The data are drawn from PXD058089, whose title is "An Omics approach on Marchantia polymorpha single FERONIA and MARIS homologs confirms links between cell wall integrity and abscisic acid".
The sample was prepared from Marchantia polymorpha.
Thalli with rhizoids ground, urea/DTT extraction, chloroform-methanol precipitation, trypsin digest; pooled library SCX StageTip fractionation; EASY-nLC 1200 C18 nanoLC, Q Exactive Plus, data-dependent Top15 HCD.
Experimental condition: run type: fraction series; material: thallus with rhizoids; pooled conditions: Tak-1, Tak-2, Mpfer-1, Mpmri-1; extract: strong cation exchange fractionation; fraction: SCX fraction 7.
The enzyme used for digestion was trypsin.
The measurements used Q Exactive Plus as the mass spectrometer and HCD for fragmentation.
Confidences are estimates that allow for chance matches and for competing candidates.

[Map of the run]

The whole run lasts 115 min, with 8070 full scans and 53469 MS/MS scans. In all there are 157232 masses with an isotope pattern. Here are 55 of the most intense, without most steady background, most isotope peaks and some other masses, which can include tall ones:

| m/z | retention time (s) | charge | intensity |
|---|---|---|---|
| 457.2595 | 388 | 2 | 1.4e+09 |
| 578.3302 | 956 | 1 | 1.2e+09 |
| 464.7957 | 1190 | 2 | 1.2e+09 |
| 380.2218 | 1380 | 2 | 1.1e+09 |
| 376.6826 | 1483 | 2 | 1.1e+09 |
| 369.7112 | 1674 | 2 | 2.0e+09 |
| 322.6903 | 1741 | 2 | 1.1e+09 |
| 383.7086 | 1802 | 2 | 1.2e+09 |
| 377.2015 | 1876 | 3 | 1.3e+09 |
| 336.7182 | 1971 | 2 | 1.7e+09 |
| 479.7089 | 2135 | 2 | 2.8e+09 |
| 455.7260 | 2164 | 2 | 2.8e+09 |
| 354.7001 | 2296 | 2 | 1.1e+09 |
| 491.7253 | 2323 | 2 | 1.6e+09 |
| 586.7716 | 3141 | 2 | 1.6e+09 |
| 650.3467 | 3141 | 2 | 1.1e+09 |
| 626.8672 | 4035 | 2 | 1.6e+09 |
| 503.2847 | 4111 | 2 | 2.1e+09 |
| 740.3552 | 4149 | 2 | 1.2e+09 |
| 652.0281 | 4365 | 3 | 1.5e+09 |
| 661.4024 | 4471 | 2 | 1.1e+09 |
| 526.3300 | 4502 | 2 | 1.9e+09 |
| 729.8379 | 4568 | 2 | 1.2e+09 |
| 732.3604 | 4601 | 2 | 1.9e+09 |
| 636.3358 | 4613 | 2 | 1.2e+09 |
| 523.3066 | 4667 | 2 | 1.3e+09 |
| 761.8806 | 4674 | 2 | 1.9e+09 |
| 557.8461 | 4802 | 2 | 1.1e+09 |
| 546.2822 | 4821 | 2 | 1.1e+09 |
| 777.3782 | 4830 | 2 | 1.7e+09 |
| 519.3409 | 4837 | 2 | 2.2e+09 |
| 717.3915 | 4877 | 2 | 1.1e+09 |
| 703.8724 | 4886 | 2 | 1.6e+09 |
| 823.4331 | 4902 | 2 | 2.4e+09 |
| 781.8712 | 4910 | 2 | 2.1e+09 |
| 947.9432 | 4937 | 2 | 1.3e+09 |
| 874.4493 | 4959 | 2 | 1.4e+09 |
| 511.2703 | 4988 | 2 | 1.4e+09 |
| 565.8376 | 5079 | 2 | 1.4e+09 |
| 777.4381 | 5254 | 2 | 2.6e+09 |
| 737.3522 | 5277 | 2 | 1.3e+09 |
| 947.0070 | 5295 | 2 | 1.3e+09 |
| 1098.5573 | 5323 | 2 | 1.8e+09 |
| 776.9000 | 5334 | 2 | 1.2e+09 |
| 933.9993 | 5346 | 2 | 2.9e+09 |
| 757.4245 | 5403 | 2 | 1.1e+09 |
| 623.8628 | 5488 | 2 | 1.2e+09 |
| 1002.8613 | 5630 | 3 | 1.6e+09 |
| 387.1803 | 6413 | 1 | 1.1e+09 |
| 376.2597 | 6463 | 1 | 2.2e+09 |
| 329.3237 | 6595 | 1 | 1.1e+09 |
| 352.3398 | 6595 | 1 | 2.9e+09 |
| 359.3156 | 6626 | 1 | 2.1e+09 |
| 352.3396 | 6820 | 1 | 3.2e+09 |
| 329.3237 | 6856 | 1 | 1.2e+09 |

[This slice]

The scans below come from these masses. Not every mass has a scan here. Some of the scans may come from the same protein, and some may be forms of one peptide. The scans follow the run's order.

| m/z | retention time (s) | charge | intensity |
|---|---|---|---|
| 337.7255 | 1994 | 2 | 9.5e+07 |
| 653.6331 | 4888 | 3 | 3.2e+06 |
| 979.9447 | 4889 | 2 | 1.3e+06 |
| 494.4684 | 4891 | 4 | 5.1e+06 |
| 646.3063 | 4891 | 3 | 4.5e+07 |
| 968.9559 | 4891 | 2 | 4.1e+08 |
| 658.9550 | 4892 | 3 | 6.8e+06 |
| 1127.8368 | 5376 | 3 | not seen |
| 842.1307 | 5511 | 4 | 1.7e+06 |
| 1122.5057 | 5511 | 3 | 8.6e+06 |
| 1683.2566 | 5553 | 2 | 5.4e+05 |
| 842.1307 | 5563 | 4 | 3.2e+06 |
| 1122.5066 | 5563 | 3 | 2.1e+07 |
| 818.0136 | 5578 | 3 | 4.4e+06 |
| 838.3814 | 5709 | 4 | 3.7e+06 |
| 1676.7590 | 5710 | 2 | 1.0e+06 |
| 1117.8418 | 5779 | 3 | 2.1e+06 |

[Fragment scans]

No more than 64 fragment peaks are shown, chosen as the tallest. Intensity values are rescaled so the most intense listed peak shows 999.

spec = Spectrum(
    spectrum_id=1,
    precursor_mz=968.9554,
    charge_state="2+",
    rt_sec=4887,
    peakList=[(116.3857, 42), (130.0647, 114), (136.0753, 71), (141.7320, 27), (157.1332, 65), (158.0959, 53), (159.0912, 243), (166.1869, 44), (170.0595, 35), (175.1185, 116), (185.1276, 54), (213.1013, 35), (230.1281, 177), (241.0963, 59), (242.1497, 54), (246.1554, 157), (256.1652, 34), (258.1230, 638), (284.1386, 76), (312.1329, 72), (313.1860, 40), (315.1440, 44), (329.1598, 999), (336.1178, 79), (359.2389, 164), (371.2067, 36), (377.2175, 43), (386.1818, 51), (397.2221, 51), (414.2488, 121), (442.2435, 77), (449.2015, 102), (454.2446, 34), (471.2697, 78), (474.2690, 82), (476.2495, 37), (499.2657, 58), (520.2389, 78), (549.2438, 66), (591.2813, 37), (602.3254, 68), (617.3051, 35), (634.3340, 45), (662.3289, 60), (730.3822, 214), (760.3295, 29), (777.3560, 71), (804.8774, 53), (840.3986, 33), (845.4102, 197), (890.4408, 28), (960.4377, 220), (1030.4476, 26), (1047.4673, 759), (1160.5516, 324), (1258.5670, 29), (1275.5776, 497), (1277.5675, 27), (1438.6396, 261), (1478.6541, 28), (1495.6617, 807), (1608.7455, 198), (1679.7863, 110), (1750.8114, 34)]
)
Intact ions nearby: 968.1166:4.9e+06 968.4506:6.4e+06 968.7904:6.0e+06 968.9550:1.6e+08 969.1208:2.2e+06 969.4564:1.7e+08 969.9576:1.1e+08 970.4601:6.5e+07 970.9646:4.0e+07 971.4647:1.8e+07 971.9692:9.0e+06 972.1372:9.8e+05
Peak assignments: 175.1185 = y1 +R, 246.1554 = y2 +A, 359.2389 = y3 +I, 474.2690 = y4 +D, 602.3254 = y5 +Q, 730.3822 = y6 +Q, 845.4102 = y7 +D, 960.4377 = y8 +D, 1047.4673 = y9 +S, 1160.5516 = y10 +I, 1275.5776 = y11 +D, 1438.6396 = y12 +Y, 1495.6617 = y13 +G, 1608.7455 = y14 +L, 804.8774 = y14^2, 1679.7863 = y15 +A, 840.3986 = y15^2, 1750.8114 = y16 +A, 258.1230 = b2 +WA, 329.1598 = b3 +A, 442.2435 = b4 +L, 499.2657 = b5 +G, 662.3289 = b6 +Y, 777.3560 = b7 +D, 890.4408 = b8 +I, 1030.4476 = y9-17, 230.1281 = a2, 414.2488 = a4, 471.2697 = a5, 634.3340 = a6, 157.1332 = int. AL-28, 185.1276 = int. AL, 242.1497 = int. ALG, 256.1652 = int. AAL, 313.1860 = int. AALG, 336.1178 = int. GYD, 449.2015 = int. LGYD, 136.0753 = immonium Y, 159.0912 = immonium W
Candidate: WAALGYDISDDQQDIAR
Match confidence: near certain
Close rivals: -
From: Ribulose bisphosphate carboxylase/oxygenase activase, chloroplastic (AXG93_3242s1460, A0A176WIP6)

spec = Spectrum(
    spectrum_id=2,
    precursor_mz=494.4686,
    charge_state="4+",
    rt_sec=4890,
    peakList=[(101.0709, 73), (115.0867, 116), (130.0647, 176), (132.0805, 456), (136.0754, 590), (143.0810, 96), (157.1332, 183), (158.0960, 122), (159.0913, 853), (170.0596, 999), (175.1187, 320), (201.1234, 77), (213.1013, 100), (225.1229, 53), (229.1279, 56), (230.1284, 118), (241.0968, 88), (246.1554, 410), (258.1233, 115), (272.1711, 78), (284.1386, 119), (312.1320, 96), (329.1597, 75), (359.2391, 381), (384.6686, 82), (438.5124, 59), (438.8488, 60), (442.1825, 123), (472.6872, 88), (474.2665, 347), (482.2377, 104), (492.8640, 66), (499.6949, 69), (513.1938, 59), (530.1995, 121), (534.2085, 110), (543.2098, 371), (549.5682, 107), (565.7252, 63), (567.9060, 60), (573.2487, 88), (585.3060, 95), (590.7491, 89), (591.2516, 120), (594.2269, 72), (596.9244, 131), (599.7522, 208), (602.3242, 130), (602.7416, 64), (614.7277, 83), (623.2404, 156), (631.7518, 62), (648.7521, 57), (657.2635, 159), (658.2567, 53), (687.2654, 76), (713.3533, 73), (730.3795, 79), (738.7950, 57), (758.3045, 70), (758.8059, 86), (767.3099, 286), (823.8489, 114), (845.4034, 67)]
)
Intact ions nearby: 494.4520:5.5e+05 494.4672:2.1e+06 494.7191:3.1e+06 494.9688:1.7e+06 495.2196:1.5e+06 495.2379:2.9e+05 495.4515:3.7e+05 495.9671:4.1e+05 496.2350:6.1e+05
Against scan 1, the neutral mass is about 37.95 Da heavier. Recurring here: scan 1's b3, y1, y2, y3, y4, y5, y6 and y7. Shifted by that mass, divided by the ion's charge: that scan's y14^2 to 823.8489.
Peak assignments: 175.1187 = y1 +R, 246.1554 = y2 +A, 359.2391 = y3 +I, 474.2665 = y4 +D, 602.3242 = y5 +Q, 730.3795 = y6 +Q, 845.4034 = y7 +D, 499.6949 = y8^2 +D[Cation:Ca], 543.2098 = y9^2 +S, 599.7522 = y10^2 +I, 657.2635 = y11^2 +D, 738.7950 = y12^2 +Y, 767.3099 = y13^2 +G, 823.8489 = y14^2 +L, 258.1233 = b2 +WA, 329.1597 = b3 +A, 229.1279 = y2-17, 713.3533 = y6-17, 534.2085 = y9-18^2, 590.7491 = y10-18^2, 648.7521 = y11-17^2, 758.3045 = y13-18^2, 230.1284 = a2, 115.0867 = int. AA-28, 143.0810 = int. AA, 201.1234 = int. IS, 101.0709 = immonium Q, 136.0754 = immonium Y, 159.0913 = immonium W, 591.2516 = y10-18^2 M+1, 758.8059 = y13-18^2 M+1
Candidate: WAALGYDISDDQQDIAR with a calcium ion in place of two protons (+37.947 Da) (unlocalised)
Match confidence: very likely
Close rivals: -
From: Ribulose bisphosphate carboxylase/oxygenase activase, chloroplastic (AXG93_3242s1460, A0A176WIP6)

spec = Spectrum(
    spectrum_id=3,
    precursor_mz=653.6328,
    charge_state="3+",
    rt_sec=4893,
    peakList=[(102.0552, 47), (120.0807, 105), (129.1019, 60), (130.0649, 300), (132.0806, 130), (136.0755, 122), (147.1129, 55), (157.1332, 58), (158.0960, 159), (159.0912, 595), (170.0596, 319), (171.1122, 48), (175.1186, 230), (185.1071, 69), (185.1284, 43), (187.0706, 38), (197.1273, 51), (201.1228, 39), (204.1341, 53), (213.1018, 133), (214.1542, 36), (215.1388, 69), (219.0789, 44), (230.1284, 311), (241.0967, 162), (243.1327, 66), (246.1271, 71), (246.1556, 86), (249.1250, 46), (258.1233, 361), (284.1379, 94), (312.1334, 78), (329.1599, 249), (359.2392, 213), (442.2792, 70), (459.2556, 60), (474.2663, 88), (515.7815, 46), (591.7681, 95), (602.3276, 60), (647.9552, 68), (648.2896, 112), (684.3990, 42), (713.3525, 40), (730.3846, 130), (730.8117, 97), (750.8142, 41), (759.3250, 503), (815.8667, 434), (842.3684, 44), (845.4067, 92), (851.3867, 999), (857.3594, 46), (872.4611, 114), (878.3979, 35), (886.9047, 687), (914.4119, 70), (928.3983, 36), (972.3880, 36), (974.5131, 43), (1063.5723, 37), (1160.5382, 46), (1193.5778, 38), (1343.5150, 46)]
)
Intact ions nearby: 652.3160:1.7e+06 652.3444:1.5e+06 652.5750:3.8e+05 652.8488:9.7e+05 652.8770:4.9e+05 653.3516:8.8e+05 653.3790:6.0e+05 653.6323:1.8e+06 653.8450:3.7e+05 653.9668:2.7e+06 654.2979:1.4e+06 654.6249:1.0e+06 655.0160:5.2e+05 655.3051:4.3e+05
Against scan 1, the neutral mass is about 21.98 Da heavier. Recurring here: that scan's b3, y1, y2, y3, y4, y5, y6 and y7. Shifted by that mass, divided by the ion's charge: that scan's y14^2 to 815.8667, y15^2 to 851.3867.
Peak assignments: 175.1186 = y1 +R, 246.1556 = y2 +A, 359.2392 = y3 +I, 474.2663 = y4 +D, 602.3276 = y5 +Q, 730.3846 = y6 +Q, 845.4067 = y7 +D, 730.8117 = y12^2, 759.3250 = y13^2 +G, 815.8667 = y14^2 +L, 851.3867 = y15^2 +A, 886.9047 = y16^2 +A, 258.1233 = b2 +WA, 329.1599 = b3 +A, 713.3525 = y6-17, 750.8142 = y13-17^2, 878.3979 = y16-17^2, 230.1284 = a2, 647.9552 = p-17^3, 157.1332 = int. AL-28, 171.1122 = int. LG, 185.1284 = int. AL, 201.1228 = int. IS, 136.0755 = immonium Y, 159.0912 = immonium W, 648.2896 = p-17^3 M+1
Candidate: WAALGYDISDDQQDIAR and a sodium ion in place of a proton (+21.982 Da), position not fixed by the fragments
Match confidence: very likely
Close rivals: -
From: Ribulose bisphosphate carboxylase/oxygenase activase, chloroplastic (AXG93_3242s1460, A0A176WIP6)

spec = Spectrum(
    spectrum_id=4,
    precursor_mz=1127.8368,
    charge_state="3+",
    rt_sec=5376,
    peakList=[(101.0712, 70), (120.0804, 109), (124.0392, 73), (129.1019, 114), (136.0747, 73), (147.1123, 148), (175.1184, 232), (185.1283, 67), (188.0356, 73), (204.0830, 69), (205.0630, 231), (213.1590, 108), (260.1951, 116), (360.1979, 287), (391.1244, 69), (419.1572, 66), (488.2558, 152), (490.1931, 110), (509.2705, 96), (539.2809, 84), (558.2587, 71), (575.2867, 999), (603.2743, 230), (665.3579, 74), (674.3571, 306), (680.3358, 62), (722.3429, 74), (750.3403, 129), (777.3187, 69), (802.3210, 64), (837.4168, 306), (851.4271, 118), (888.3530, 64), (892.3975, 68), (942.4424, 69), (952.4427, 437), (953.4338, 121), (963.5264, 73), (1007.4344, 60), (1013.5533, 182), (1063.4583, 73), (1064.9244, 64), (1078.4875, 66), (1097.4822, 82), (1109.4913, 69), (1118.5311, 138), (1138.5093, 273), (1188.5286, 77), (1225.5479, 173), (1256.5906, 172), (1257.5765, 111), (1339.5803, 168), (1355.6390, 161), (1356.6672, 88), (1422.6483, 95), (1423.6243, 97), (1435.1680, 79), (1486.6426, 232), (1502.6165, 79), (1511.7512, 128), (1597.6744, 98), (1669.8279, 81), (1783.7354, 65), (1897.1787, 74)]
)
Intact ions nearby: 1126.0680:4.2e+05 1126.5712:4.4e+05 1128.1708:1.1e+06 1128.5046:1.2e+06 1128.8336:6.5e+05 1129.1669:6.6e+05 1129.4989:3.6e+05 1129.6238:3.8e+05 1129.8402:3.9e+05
Peak assignments: 175.1184 = y1 +R, 360.1979 = y3 +GQ, 488.2558 = y4 +Q, 575.2867 = y5 +S, 674.3571 = y6 +V, 837.4168 = y7 +Y, 952.4427 = y8 +D, 1138.5093 = y9 +W, 1225.5479 = y10 +S, 1339.5803 = y11 +N, 1502.6165 = y12 +M[Dioxidation], 1109.4913 = y19^2, 1188.5286 = y21^2 +TG, 205.0630 = b2 +GM[Oxidation], 419.1572 = b4 +VD, 490.1931 = b5 +A, 603.2743 = b6 +L, 750.3403 = b7 +F, 558.2587 = y5-17, 1597.6744 = y13-18, 1783.7354 = y15-17, 892.3975 = y15-17^2, 539.2809 = b6-64, 185.1283 = int. AL, 101.0712 = immonium Q, 120.0804 = immonium F, 136.0747 = immonium Y
Candidate: GM[Oxidation]VDALFQGATGMGTQNAIM[Dioxidation]NSWDYVSQGQR
Match confidence: very likely
Close rivals: -
From: Ribulose bisphosphate carboxylase/oxygenase activase, chloroplastic (AXG93_3242s1460, A0A176WIP6)

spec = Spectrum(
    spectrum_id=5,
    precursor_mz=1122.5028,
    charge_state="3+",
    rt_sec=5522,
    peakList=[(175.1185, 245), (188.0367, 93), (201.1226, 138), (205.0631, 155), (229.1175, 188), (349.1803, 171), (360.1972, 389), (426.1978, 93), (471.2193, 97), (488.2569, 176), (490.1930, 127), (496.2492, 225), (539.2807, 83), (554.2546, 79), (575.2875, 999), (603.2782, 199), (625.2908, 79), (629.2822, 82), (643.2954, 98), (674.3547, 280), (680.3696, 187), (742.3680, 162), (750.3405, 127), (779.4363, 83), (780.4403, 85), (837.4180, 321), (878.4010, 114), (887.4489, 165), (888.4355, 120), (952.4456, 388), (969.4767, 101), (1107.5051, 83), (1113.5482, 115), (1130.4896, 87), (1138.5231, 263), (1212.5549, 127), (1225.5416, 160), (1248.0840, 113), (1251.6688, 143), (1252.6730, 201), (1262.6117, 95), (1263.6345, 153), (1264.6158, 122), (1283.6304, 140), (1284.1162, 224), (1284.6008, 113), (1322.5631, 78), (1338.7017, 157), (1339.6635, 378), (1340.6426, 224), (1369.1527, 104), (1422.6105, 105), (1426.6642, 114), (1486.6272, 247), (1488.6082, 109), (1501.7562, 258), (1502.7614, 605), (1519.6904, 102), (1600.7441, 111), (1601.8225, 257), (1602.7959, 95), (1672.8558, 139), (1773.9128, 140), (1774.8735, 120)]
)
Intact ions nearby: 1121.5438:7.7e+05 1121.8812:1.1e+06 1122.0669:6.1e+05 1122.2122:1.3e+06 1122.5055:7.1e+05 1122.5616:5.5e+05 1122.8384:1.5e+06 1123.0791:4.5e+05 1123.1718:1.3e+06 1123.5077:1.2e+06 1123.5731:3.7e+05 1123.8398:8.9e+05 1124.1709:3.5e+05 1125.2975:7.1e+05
Against scan 4, this peptide measures about 16.00 Da lighter. Recurring here: scan 4's y3, y4, y5, y6, y7, y8, y9 and y10. Shifted by that mass: that scan's y12 to 1486.6272.
Peak assignments: 175.1185 = y1 +R, 360.1972 = y3 +GQ, 488.2569 = y4 +Q, 575.2875 = y5 +S, 674.3547 = y6 +V, 837.4180 = y7 +Y, 952.4456 = y8 +D, 1138.5231 = y9 +W, 1225.5416 = y10 +S, 1486.6272 = y12 +M[Oxidation]N, 205.0631 = b2 +GM[Oxidation], 490.1930 = b5 +VDA, 603.2782 = b6 +L, 750.3405 = b7 +F, 878.4010 = b8 +Q, 1107.5051 = b11 +GAT, 1322.5631 = y11-17, 426.1978 = b5-64, 539.2807 = b6-64
Candidate: GM[Oxidation]VDALFQGATGMGTQNAIM[Oxidation]NSWDYVSQGQR
Match confidence: very likely
Close rivals: -
From: Ribulose bisphosphate carboxylase/oxygenase activase, chloroplastic (AXG93_3242s1460, A0A176WIP6)

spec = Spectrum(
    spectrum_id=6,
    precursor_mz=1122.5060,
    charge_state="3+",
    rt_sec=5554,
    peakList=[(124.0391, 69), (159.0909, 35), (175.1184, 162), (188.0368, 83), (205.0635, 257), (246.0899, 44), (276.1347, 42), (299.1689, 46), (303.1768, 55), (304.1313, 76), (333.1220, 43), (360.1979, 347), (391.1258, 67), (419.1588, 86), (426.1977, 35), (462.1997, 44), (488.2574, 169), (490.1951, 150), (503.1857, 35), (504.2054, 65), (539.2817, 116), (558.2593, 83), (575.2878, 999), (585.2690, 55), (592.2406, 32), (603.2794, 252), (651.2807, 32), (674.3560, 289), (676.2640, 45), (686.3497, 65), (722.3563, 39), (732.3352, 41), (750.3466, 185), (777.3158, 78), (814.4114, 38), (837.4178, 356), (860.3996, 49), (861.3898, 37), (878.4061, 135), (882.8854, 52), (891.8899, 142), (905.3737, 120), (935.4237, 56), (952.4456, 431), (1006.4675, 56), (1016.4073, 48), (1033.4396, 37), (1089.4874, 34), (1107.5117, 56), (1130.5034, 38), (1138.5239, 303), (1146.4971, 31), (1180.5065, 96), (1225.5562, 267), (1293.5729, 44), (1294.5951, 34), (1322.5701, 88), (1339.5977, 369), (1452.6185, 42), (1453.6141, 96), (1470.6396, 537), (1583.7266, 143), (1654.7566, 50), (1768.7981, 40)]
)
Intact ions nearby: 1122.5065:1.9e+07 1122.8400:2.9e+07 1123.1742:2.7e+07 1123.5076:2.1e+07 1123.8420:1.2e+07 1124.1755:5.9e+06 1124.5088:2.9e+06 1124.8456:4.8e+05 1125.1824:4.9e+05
Same precursor as scan 5. A modification may sit on another residue here, which would move the fragments between the two sites. The peaks in common include scan 5's y3, y4, y5, y6, y7, y8, y9 and y10.
Peak assignments: 175.1184 = y1 +R, 303.1768 = y2 +Q, 360.1979 = y3 +G, 488.2574 = y4 +Q, 575.2878 = y5 +S, 674.3560 = y6 +V, 837.4178 = y7 +Y, 952.4456 = y8 +D, 1138.5239 = y9 +W, 1225.5562 = y10 +S, 1339.5977 = y11 +N, 1470.6396 = y12 +M, 1583.7266 = y13 +I, 1654.7566 = y14 +A, 1768.7981 = y15 +N, 205.0635 = b2 +GM[Oxidation], 304.1313 = b3 +V, 419.1588 = b4 +D, 490.1951 = b5 +A, 603.2794 = b6 +L, 750.3466 = b7 +F, 878.4061 = b8 +Q, 935.4237 = b9 +G, 1006.4675 = b10 +A, 1107.5117 = b11 +T, 558.2593 = y5-17, 1322.5701 = y11-17, 1453.6141 = y12-17, 426.1977 = b5-64, 539.2817 = b6-64, 585.2690 = b6-18, 686.3497 = b7-64, 732.3352 = b7-18, 814.4114 = b8-64, 860.3996 = b8-18, 1452.6185 = b15-17, 276.1347 = a3, 462.1997 = a5, 722.3563 = a7, 246.0899 = int. MN, 299.1689 = int. NAI, 333.1220 = int. MNS, 503.1857 = int. NSWD, 159.0909 = immonium W
Candidate: GM[Oxidation]VDALFQGATGM[Oxidation]GTQNAIMNSWDYVSQGQR
Match confidence: near certain
Close rivals: -
From: Ribulose bisphosphate carboxylase/oxygenase activase, chloroplastic (AXG93_3242s1460, A0A176WIP6)

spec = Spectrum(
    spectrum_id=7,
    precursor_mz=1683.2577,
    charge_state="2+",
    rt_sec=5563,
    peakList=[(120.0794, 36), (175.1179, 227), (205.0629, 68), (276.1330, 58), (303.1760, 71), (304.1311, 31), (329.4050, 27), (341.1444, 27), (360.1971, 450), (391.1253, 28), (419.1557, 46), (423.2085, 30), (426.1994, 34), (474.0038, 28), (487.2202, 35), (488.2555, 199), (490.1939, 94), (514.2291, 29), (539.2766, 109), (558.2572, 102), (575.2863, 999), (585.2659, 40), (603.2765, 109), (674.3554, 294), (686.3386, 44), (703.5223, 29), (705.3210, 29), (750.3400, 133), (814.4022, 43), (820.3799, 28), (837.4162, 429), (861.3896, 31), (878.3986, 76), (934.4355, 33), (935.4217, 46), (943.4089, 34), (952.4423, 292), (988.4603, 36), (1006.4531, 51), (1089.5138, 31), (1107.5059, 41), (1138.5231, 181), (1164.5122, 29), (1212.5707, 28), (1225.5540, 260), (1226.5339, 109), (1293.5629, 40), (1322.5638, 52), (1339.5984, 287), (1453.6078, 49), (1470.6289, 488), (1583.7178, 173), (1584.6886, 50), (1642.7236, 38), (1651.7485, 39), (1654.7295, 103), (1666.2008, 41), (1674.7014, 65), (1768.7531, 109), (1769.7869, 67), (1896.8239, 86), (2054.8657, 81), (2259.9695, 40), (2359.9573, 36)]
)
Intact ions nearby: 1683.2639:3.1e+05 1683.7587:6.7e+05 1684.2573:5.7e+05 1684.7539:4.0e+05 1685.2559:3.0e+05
Same neutral mass as scan 6, at another charge and at about the same time. Shared peaks include that scan's y6, y7, y8, y9, y10, y11, y12 and y13.
Peak assignments: 175.1179 = y1 +R, 303.1760 = y2 +Q, 360.1971 = y3 +G, 488.2555 = y4 +Q, 575.2863 = y5 +S, 674.3554 = y6 +V, 837.4162 = y7 +Y, 952.4423 = y8 +D, 1138.5231 = y9 +W, 1225.5540 = y10 +S, 1339.5984 = y11 +N, 1470.6289 = y12 +M, 1583.7178 = y13 +I, 1654.7295 = y30^2, 205.0629 = b2 +GM[Oxidation], 304.1311 = b3 +V, 419.1557 = b4 +D, 490.1939 = b5 +A, 603.2765 = b6 +L, 750.3400 = b7 +F, 878.3986 = b8 +Q, 935.4217 = b9 +G, 1006.4531 = b10 +A, 1107.5059 = b11 +T, 558.2572 = y5-17, 934.4355 = y8-18, 1322.5638 = y11-17, 1453.6078 = y12-17, 539.2766 = b6-64, 585.2659 = b6-18, 814.4022 = b8-64, 1293.5629 = b13-18, 276.1330 = a3, 120.0794 = immonium F
Candidate: GM[Oxidation]VDALFQGATGM[Oxidation]GTQNAIMNSWDYVSQGQR
Match confidence: near certain
Close rivals: -
From: Ribulose bisphosphate carboxylase/oxygenase activase, chloroplastic (AXG93_3242s1460, A0A176WIP6)

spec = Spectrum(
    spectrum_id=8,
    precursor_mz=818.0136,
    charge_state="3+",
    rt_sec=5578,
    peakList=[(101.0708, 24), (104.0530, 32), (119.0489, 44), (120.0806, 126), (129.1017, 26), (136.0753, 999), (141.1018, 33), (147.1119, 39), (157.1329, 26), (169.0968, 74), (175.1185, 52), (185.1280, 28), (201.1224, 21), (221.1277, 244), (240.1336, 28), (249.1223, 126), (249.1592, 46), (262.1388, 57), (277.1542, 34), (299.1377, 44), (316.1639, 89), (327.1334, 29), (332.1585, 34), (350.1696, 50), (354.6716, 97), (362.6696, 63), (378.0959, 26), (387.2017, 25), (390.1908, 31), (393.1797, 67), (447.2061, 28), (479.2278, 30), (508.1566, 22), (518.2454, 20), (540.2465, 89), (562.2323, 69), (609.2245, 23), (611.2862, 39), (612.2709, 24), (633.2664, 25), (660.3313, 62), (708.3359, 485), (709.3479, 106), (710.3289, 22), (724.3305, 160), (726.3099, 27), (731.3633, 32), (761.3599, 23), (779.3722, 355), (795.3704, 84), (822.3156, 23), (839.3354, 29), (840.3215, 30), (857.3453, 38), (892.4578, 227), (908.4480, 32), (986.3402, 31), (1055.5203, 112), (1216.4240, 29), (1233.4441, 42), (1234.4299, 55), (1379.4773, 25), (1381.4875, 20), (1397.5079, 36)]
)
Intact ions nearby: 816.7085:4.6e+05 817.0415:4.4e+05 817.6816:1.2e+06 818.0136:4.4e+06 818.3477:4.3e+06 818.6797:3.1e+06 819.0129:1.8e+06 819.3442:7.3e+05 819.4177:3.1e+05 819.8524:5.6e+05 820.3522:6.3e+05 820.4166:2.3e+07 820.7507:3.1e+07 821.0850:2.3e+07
Peak assignments: 147.1119 = y1 +K, 262.1388 = y2 +D, 393.1797 = y3 +M, 540.2465 = y4 +F, 611.2862 = y5 +A, 708.3359 = y6 +P, 354.6716 = y6^2, 779.3722 = y7 +A, 390.1908 = y7^2, 892.4578 = y8 +I, 1055.5203 = y9 +Y, 249.1223 = b2 +TF, 350.1696 = b3 +T, 612.2709 = b5 +FD, 726.3099 = b6 +N, 857.3453 = b7 +M, 1234.4299 = b10 +M[Oxidation]N[Deamidated]D, 1397.5079 = b11 +Y, 129.1017 = y1-18, 761.3599 = y7-18, 332.1585 = b3-18, 479.2278 = b4-18, 839.3354 = b7-18, 840.3215 = b7-17, 1216.4240 = b10-18, 1379.4773 = b11-18, 221.1277 = a2, 141.1018 = int. AP-28, 157.1329 = int. IA-28, 169.0968 = int. AP, 185.1280 = int. IA, 240.1336 = int. APA, 249.1592 = int. YI-28, 277.1542 = int. YI, 299.1377 = int. YY-28, 316.1639 = int. PAF, 327.1334 = int. YY, 378.0959 = int. M[Oxidation]N[Deamidated]D, 387.2017 = int. APAF, 447.2061 = int. PAFM, 562.2323 = int. PAFMD, 104.0530 = immonium M, 120.0806 = immonium F, 136.0753 = immonium Y
Candidate: TFTFDNMM[Oxidation]N[Deamidated]DYYIAPAFMDK
Match confidence: likely
Close rivals: TFTFDNMM[Oxidation]NDYYIAPAFMDK via the M+1 peak [long shot]
The extra dalton could be deamidation or an isotope peak.
From: Ribulose bisphosphate carboxylase/oxygenase activase, chloroplastic (AXG93_3242s1460, A0A176WIP6)

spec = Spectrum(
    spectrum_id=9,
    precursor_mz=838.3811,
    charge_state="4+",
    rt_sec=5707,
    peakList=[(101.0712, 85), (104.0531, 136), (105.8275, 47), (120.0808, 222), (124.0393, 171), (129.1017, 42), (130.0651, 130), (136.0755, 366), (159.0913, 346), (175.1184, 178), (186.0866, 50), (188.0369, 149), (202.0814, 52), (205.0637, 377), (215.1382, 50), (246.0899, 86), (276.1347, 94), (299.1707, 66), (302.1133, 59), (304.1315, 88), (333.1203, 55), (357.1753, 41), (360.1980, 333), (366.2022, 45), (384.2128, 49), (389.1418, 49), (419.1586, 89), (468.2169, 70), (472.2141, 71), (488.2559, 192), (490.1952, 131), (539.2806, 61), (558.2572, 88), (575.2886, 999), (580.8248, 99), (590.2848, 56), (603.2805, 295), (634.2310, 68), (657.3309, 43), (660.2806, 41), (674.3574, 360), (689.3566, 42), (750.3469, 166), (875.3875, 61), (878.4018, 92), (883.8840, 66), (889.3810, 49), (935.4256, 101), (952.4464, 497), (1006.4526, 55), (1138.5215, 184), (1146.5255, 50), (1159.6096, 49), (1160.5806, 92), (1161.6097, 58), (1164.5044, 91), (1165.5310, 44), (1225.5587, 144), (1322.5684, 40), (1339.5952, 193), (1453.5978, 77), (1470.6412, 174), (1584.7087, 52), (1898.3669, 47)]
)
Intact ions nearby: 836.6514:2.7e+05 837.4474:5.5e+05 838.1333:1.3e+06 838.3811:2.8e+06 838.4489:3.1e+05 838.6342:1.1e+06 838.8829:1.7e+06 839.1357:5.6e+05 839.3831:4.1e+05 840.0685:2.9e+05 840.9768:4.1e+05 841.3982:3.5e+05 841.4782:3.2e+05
Peak assignments: 175.1184 = y1 +R, 360.1980 = y3 +GQ, 488.2559 = y4 +Q, 575.2886 = y5 +S, 674.3574 = y6 +V, 952.4464 = y8 +DY, 1138.5215 = y9 +W, 1225.5587 = y10 +S, 1339.5952 = y11 +N, 1470.6412 = y12 +M, 205.0637 = b2 +GM[Oxidation], 304.1315 = b3 +V, 419.1586 = b4 +D, 490.1952 = b5 +A, 603.2805 = b6 +L, 750.3469 = b7 +F, 878.4018 = b8 +Q, 935.4256 = b9 +G, 558.2572 = y5-17, 657.3309 = y6-17, 468.2169 = y8-17^2, 1322.5684 = y11-17, 539.2806 = b6-64, 1146.5255 = b12-18, 276.1347 = a3, 186.0866 = int. QG, 202.0814 = int. NS, 246.0899 = int. MN, 299.1707 = int. NAI, 302.1133 = int. WD, 333.1203 = int. MNS, 389.1418 = int. SWD, 101.0712 = immonium Q, 104.0531 = immonium M, 120.0808 = immonium F, 136.0755 = immonium Y, 159.0913 = immonium W
Candidate: GM[Oxidation]VDALFQGATGMGTQNAIMNSWDYVSQGQR via the M+1 peak
Match confidence: very likely
Close rivals: -
From: Ribulose bisphosphate carboxylase/oxygenase activase, chloroplastic (AXG93_3242s1460, A0A176WIP6)

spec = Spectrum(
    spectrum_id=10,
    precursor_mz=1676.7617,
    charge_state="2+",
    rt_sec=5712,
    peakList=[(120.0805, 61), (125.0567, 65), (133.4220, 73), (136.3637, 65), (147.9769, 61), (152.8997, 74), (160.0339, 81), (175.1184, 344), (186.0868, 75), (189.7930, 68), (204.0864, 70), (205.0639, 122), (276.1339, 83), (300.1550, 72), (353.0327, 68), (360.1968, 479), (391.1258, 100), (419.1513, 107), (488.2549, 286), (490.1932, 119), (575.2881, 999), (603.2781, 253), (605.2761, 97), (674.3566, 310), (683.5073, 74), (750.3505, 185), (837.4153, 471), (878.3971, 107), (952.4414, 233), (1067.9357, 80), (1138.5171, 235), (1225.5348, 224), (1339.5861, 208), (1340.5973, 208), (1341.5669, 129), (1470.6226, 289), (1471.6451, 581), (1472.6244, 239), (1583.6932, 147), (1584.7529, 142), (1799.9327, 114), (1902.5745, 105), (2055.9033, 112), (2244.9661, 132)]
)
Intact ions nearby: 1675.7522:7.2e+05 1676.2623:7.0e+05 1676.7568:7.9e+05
Peak assignments: 175.1184 = y1 +R, 360.1968 = y3 +GQ, 488.2549 = y4 +Q, 575.2881 = y5 +S, 674.3566 = y6 +V, 837.4153 = y7 +Y, 952.4414 = y8 +D, 1138.5171 = y9 +W, 1225.5348 = y10 +S, 1339.5861 = y11 +N, 1470.6226 = y12 +M, 1583.6932 = y13 +I, 205.0639 = b2 +GM[Oxidation], 419.1513 = b4 +VD, 490.1932 = b5 +A, 603.2781 = b6 +L, 750.3505 = b7 +F, 878.3971 = b8 +Q, 276.1339 = a3, 186.0868 = int. QG, 300.1550 = int. DAL, 120.0805 = immonium F, 1340.5973 = y11 M+1
Candidate: GM[Oxidation]VDALFQGATGMGTQNAIMNSWDYVSQGQR via the M+3 peak
Match confidence: very likely
Close rivals: GM[Oxidation]VDALFQGATGMGTQN[Deamidated]AIMNSWDYVSQGQR via the M+2 peak [long shot]
The extra dalton could be deamidation or an isotope peak.
From: Ribulose bisphosphate carboxylase/oxygenase activase, chloroplastic (AXG93_3242s1460, A0A176WIP6)

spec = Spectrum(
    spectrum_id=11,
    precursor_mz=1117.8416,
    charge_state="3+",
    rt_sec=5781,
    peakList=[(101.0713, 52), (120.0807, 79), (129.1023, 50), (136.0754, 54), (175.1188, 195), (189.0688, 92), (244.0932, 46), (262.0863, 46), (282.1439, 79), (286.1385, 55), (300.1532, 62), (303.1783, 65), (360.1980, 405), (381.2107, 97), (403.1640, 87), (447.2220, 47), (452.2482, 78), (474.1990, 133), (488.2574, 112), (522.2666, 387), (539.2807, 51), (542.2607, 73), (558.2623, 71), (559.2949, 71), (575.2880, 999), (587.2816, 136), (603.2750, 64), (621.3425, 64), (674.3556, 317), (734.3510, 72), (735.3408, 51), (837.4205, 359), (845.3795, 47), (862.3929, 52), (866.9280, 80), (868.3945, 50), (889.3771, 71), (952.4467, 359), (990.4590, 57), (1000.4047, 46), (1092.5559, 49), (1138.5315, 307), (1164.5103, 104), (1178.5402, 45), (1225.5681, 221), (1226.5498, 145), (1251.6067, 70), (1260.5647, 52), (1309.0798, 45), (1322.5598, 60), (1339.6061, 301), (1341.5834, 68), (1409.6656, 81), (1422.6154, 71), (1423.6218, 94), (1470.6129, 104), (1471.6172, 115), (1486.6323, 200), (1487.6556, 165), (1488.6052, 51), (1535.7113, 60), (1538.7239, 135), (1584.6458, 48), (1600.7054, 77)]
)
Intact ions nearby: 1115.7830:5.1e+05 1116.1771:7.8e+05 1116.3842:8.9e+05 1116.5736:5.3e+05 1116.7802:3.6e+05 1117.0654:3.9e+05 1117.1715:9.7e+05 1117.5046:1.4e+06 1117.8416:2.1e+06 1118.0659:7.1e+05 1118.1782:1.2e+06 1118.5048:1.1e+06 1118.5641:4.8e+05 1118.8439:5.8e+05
Peak assignments: 175.1188 = y1 +R, 303.1783 = y2 +Q, 360.1980 = y3 +G, 488.2574 = y4 +Q, 575.2880 = y5 +S, 674.3556 = y6 +V, 837.4205 = y7 +Y, 952.4467 = y8 +D, 1138.5315 = y9 +W, 1225.5681 = y10 +S, 1339.6061 = y11 +N, 1486.6323 = y12 +M[Oxidation], 189.0688 = b2 +GM, 403.1640 = b4 +VD, 474.1990 = b5 +A, 587.2816 = b6 +L, 734.3510 = b7 +F, 990.4590 = b10 +QGA, 558.2623 = y5-17, 1322.5598 = y11-17, 1535.7113 = y13-64, 845.3795 = b8-17, 262.0863 = int. M[Oxidation]N, 286.1385 = int. VDA, 300.1532 = int. DAL, 447.2220 = int. DALF, 101.0713 = immonium Q, 120.0807 = immonium F, 136.0754 = immonium Y
Candidate: GMVDALFQGATGMGTQNAIM[Oxidation]NSWDYVSQGQR via the M+2 peak
Match confidence: very likely
Close rivals: GMVDALFQGATGMGTQN[Deamidated]AIM[Oxidation]NSWDYVSQGQR via the M+1 peak [long shot]
The extra dalton could be deamidation or an isotope peak.
From: Ribulose bisphosphate carboxylase/oxygenase activase, chloroplastic (AXG93_3242s1460, A0A176WIP6)

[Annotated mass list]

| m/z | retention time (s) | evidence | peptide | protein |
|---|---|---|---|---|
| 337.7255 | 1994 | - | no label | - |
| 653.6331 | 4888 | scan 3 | WAALGYDISDDQQDIAR with a sodium ion in place of a proton (+21.982 Da) (unlocalised) | Ribulose bisphosphate carboxylase/oxygenase activase, chloroplastic (A0A176WIP6) |
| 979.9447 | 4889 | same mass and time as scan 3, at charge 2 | WAALGYDISDDQQDIAR plus a sodium ion in place of a proton (+21.982 Da), site not determined | Ribulose bisphosphate carboxylase/oxygenase activase, chloroplastic (A0A176WIP6) |
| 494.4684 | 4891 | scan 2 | WAALGYDISDDQQDIAR with a calcium ion in place of two protons (+37.947 Da) (unlocalised) | Ribulose bisphosphate carboxylase/oxygenase activase, chloroplastic (A0A176WIP6) |
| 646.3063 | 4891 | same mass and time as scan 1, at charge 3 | WAALGYDISDDQQDIAR | Ribulose bisphosphate carboxylase/oxygenase activase, chloroplastic (A0A176WIP6) |
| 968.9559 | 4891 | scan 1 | WAALGYDISDDQQDIAR | Ribulose bisphosphate carboxylase/oxygenase activase, chloroplastic (A0A176WIP6) |
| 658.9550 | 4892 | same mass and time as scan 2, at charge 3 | WAALGYDISDDQQDIAR + a calcium ion in place of two protons (+37.947 Da) (site open) | Ribulose bisphosphate carboxylase/oxygenase activase, chloroplastic (A0A176WIP6) |
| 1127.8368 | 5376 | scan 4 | GM[Oxidation]VDALFQGATGMGTQNAIM[Dioxidation]NSWDYVSQGQR | Ribulose bisphosphate carboxylase/oxygenase activase, chloroplastic (A0A176WIP6) |
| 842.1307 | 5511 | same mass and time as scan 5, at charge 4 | GM[Oxidation]VDALFQGATGMGTQNAIM[Oxidation]NSWDYVSQGQR | Ribulose bisphosphate carboxylase/oxygenase activase, chloroplastic (A0A176WIP6) |
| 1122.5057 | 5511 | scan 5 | GM[Oxidation]VDALFQGATGMGTQNAIM[Oxidation]NSWDYVSQGQR | Ribulose bisphosphate carboxylase/oxygenase activase, chloroplastic (A0A176WIP6) |
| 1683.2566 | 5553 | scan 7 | GM[Oxidation]VDALFQGATGM[Oxidation]GTQNAIMNSWDYVSQGQR | Ribulose bisphosphate carboxylase/oxygenase activase, chloroplastic (A0A176WIP6) |
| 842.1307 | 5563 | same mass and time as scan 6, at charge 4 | GM[Oxidation]VDALFQGATGM[Oxidation]GTQNAIMNSWDYVSQGQR | Ribulose bisphosphate carboxylase/oxygenase activase, chloroplastic (A0A176WIP6) |
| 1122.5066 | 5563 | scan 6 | GM[Oxidation]VDALFQGATGM[Oxidation]GTQNAIMNSWDYVSQGQR | Ribulose bisphosphate carboxylase/oxygenase activase, chloroplastic (A0A176WIP6) |
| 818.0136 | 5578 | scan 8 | TFTFDNMM[Oxidation]N[Deamidated]DYYIAPAFMDK (uncertain) | Ribulose bisphosphate carboxylase/oxygenase activase, chloroplastic (A0A176WIP6) |
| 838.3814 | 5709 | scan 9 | GM[Oxidation]VDALFQGATGMGTQNAIMNSWDYVSQGQR via the M+1 peak | Ribulose bisphosphate carboxylase/oxygenase activase, chloroplastic (A0A176WIP6) |
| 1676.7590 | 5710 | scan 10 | GM[Oxidation]VDALFQGATGMGTQNAIMNSWDYVSQGQR via the M+3 peak | Ribulose bisphosphate carboxylase/oxygenase activase, chloroplastic (A0A176WIP6) |
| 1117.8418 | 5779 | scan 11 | GMVDALFQGATGMGTQNAIM[Oxidation]NSWDYVSQGQR via the M+2 peak | Ribulose bisphosphate carboxylase/oxygenase activase, chloroplastic (A0A176WIP6) |

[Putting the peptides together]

- Scans 1, 2, 3, 4, 5, 6, 7, 8, 9, 10 and 11: 3 peptides of Ribulose bisphosphate carboxylase/oxygenase activase, chloroplastic (AXG93_3242s1460, A0A176WIP6). These scans cover residues 71-87 and 90-140 of its 479 residues.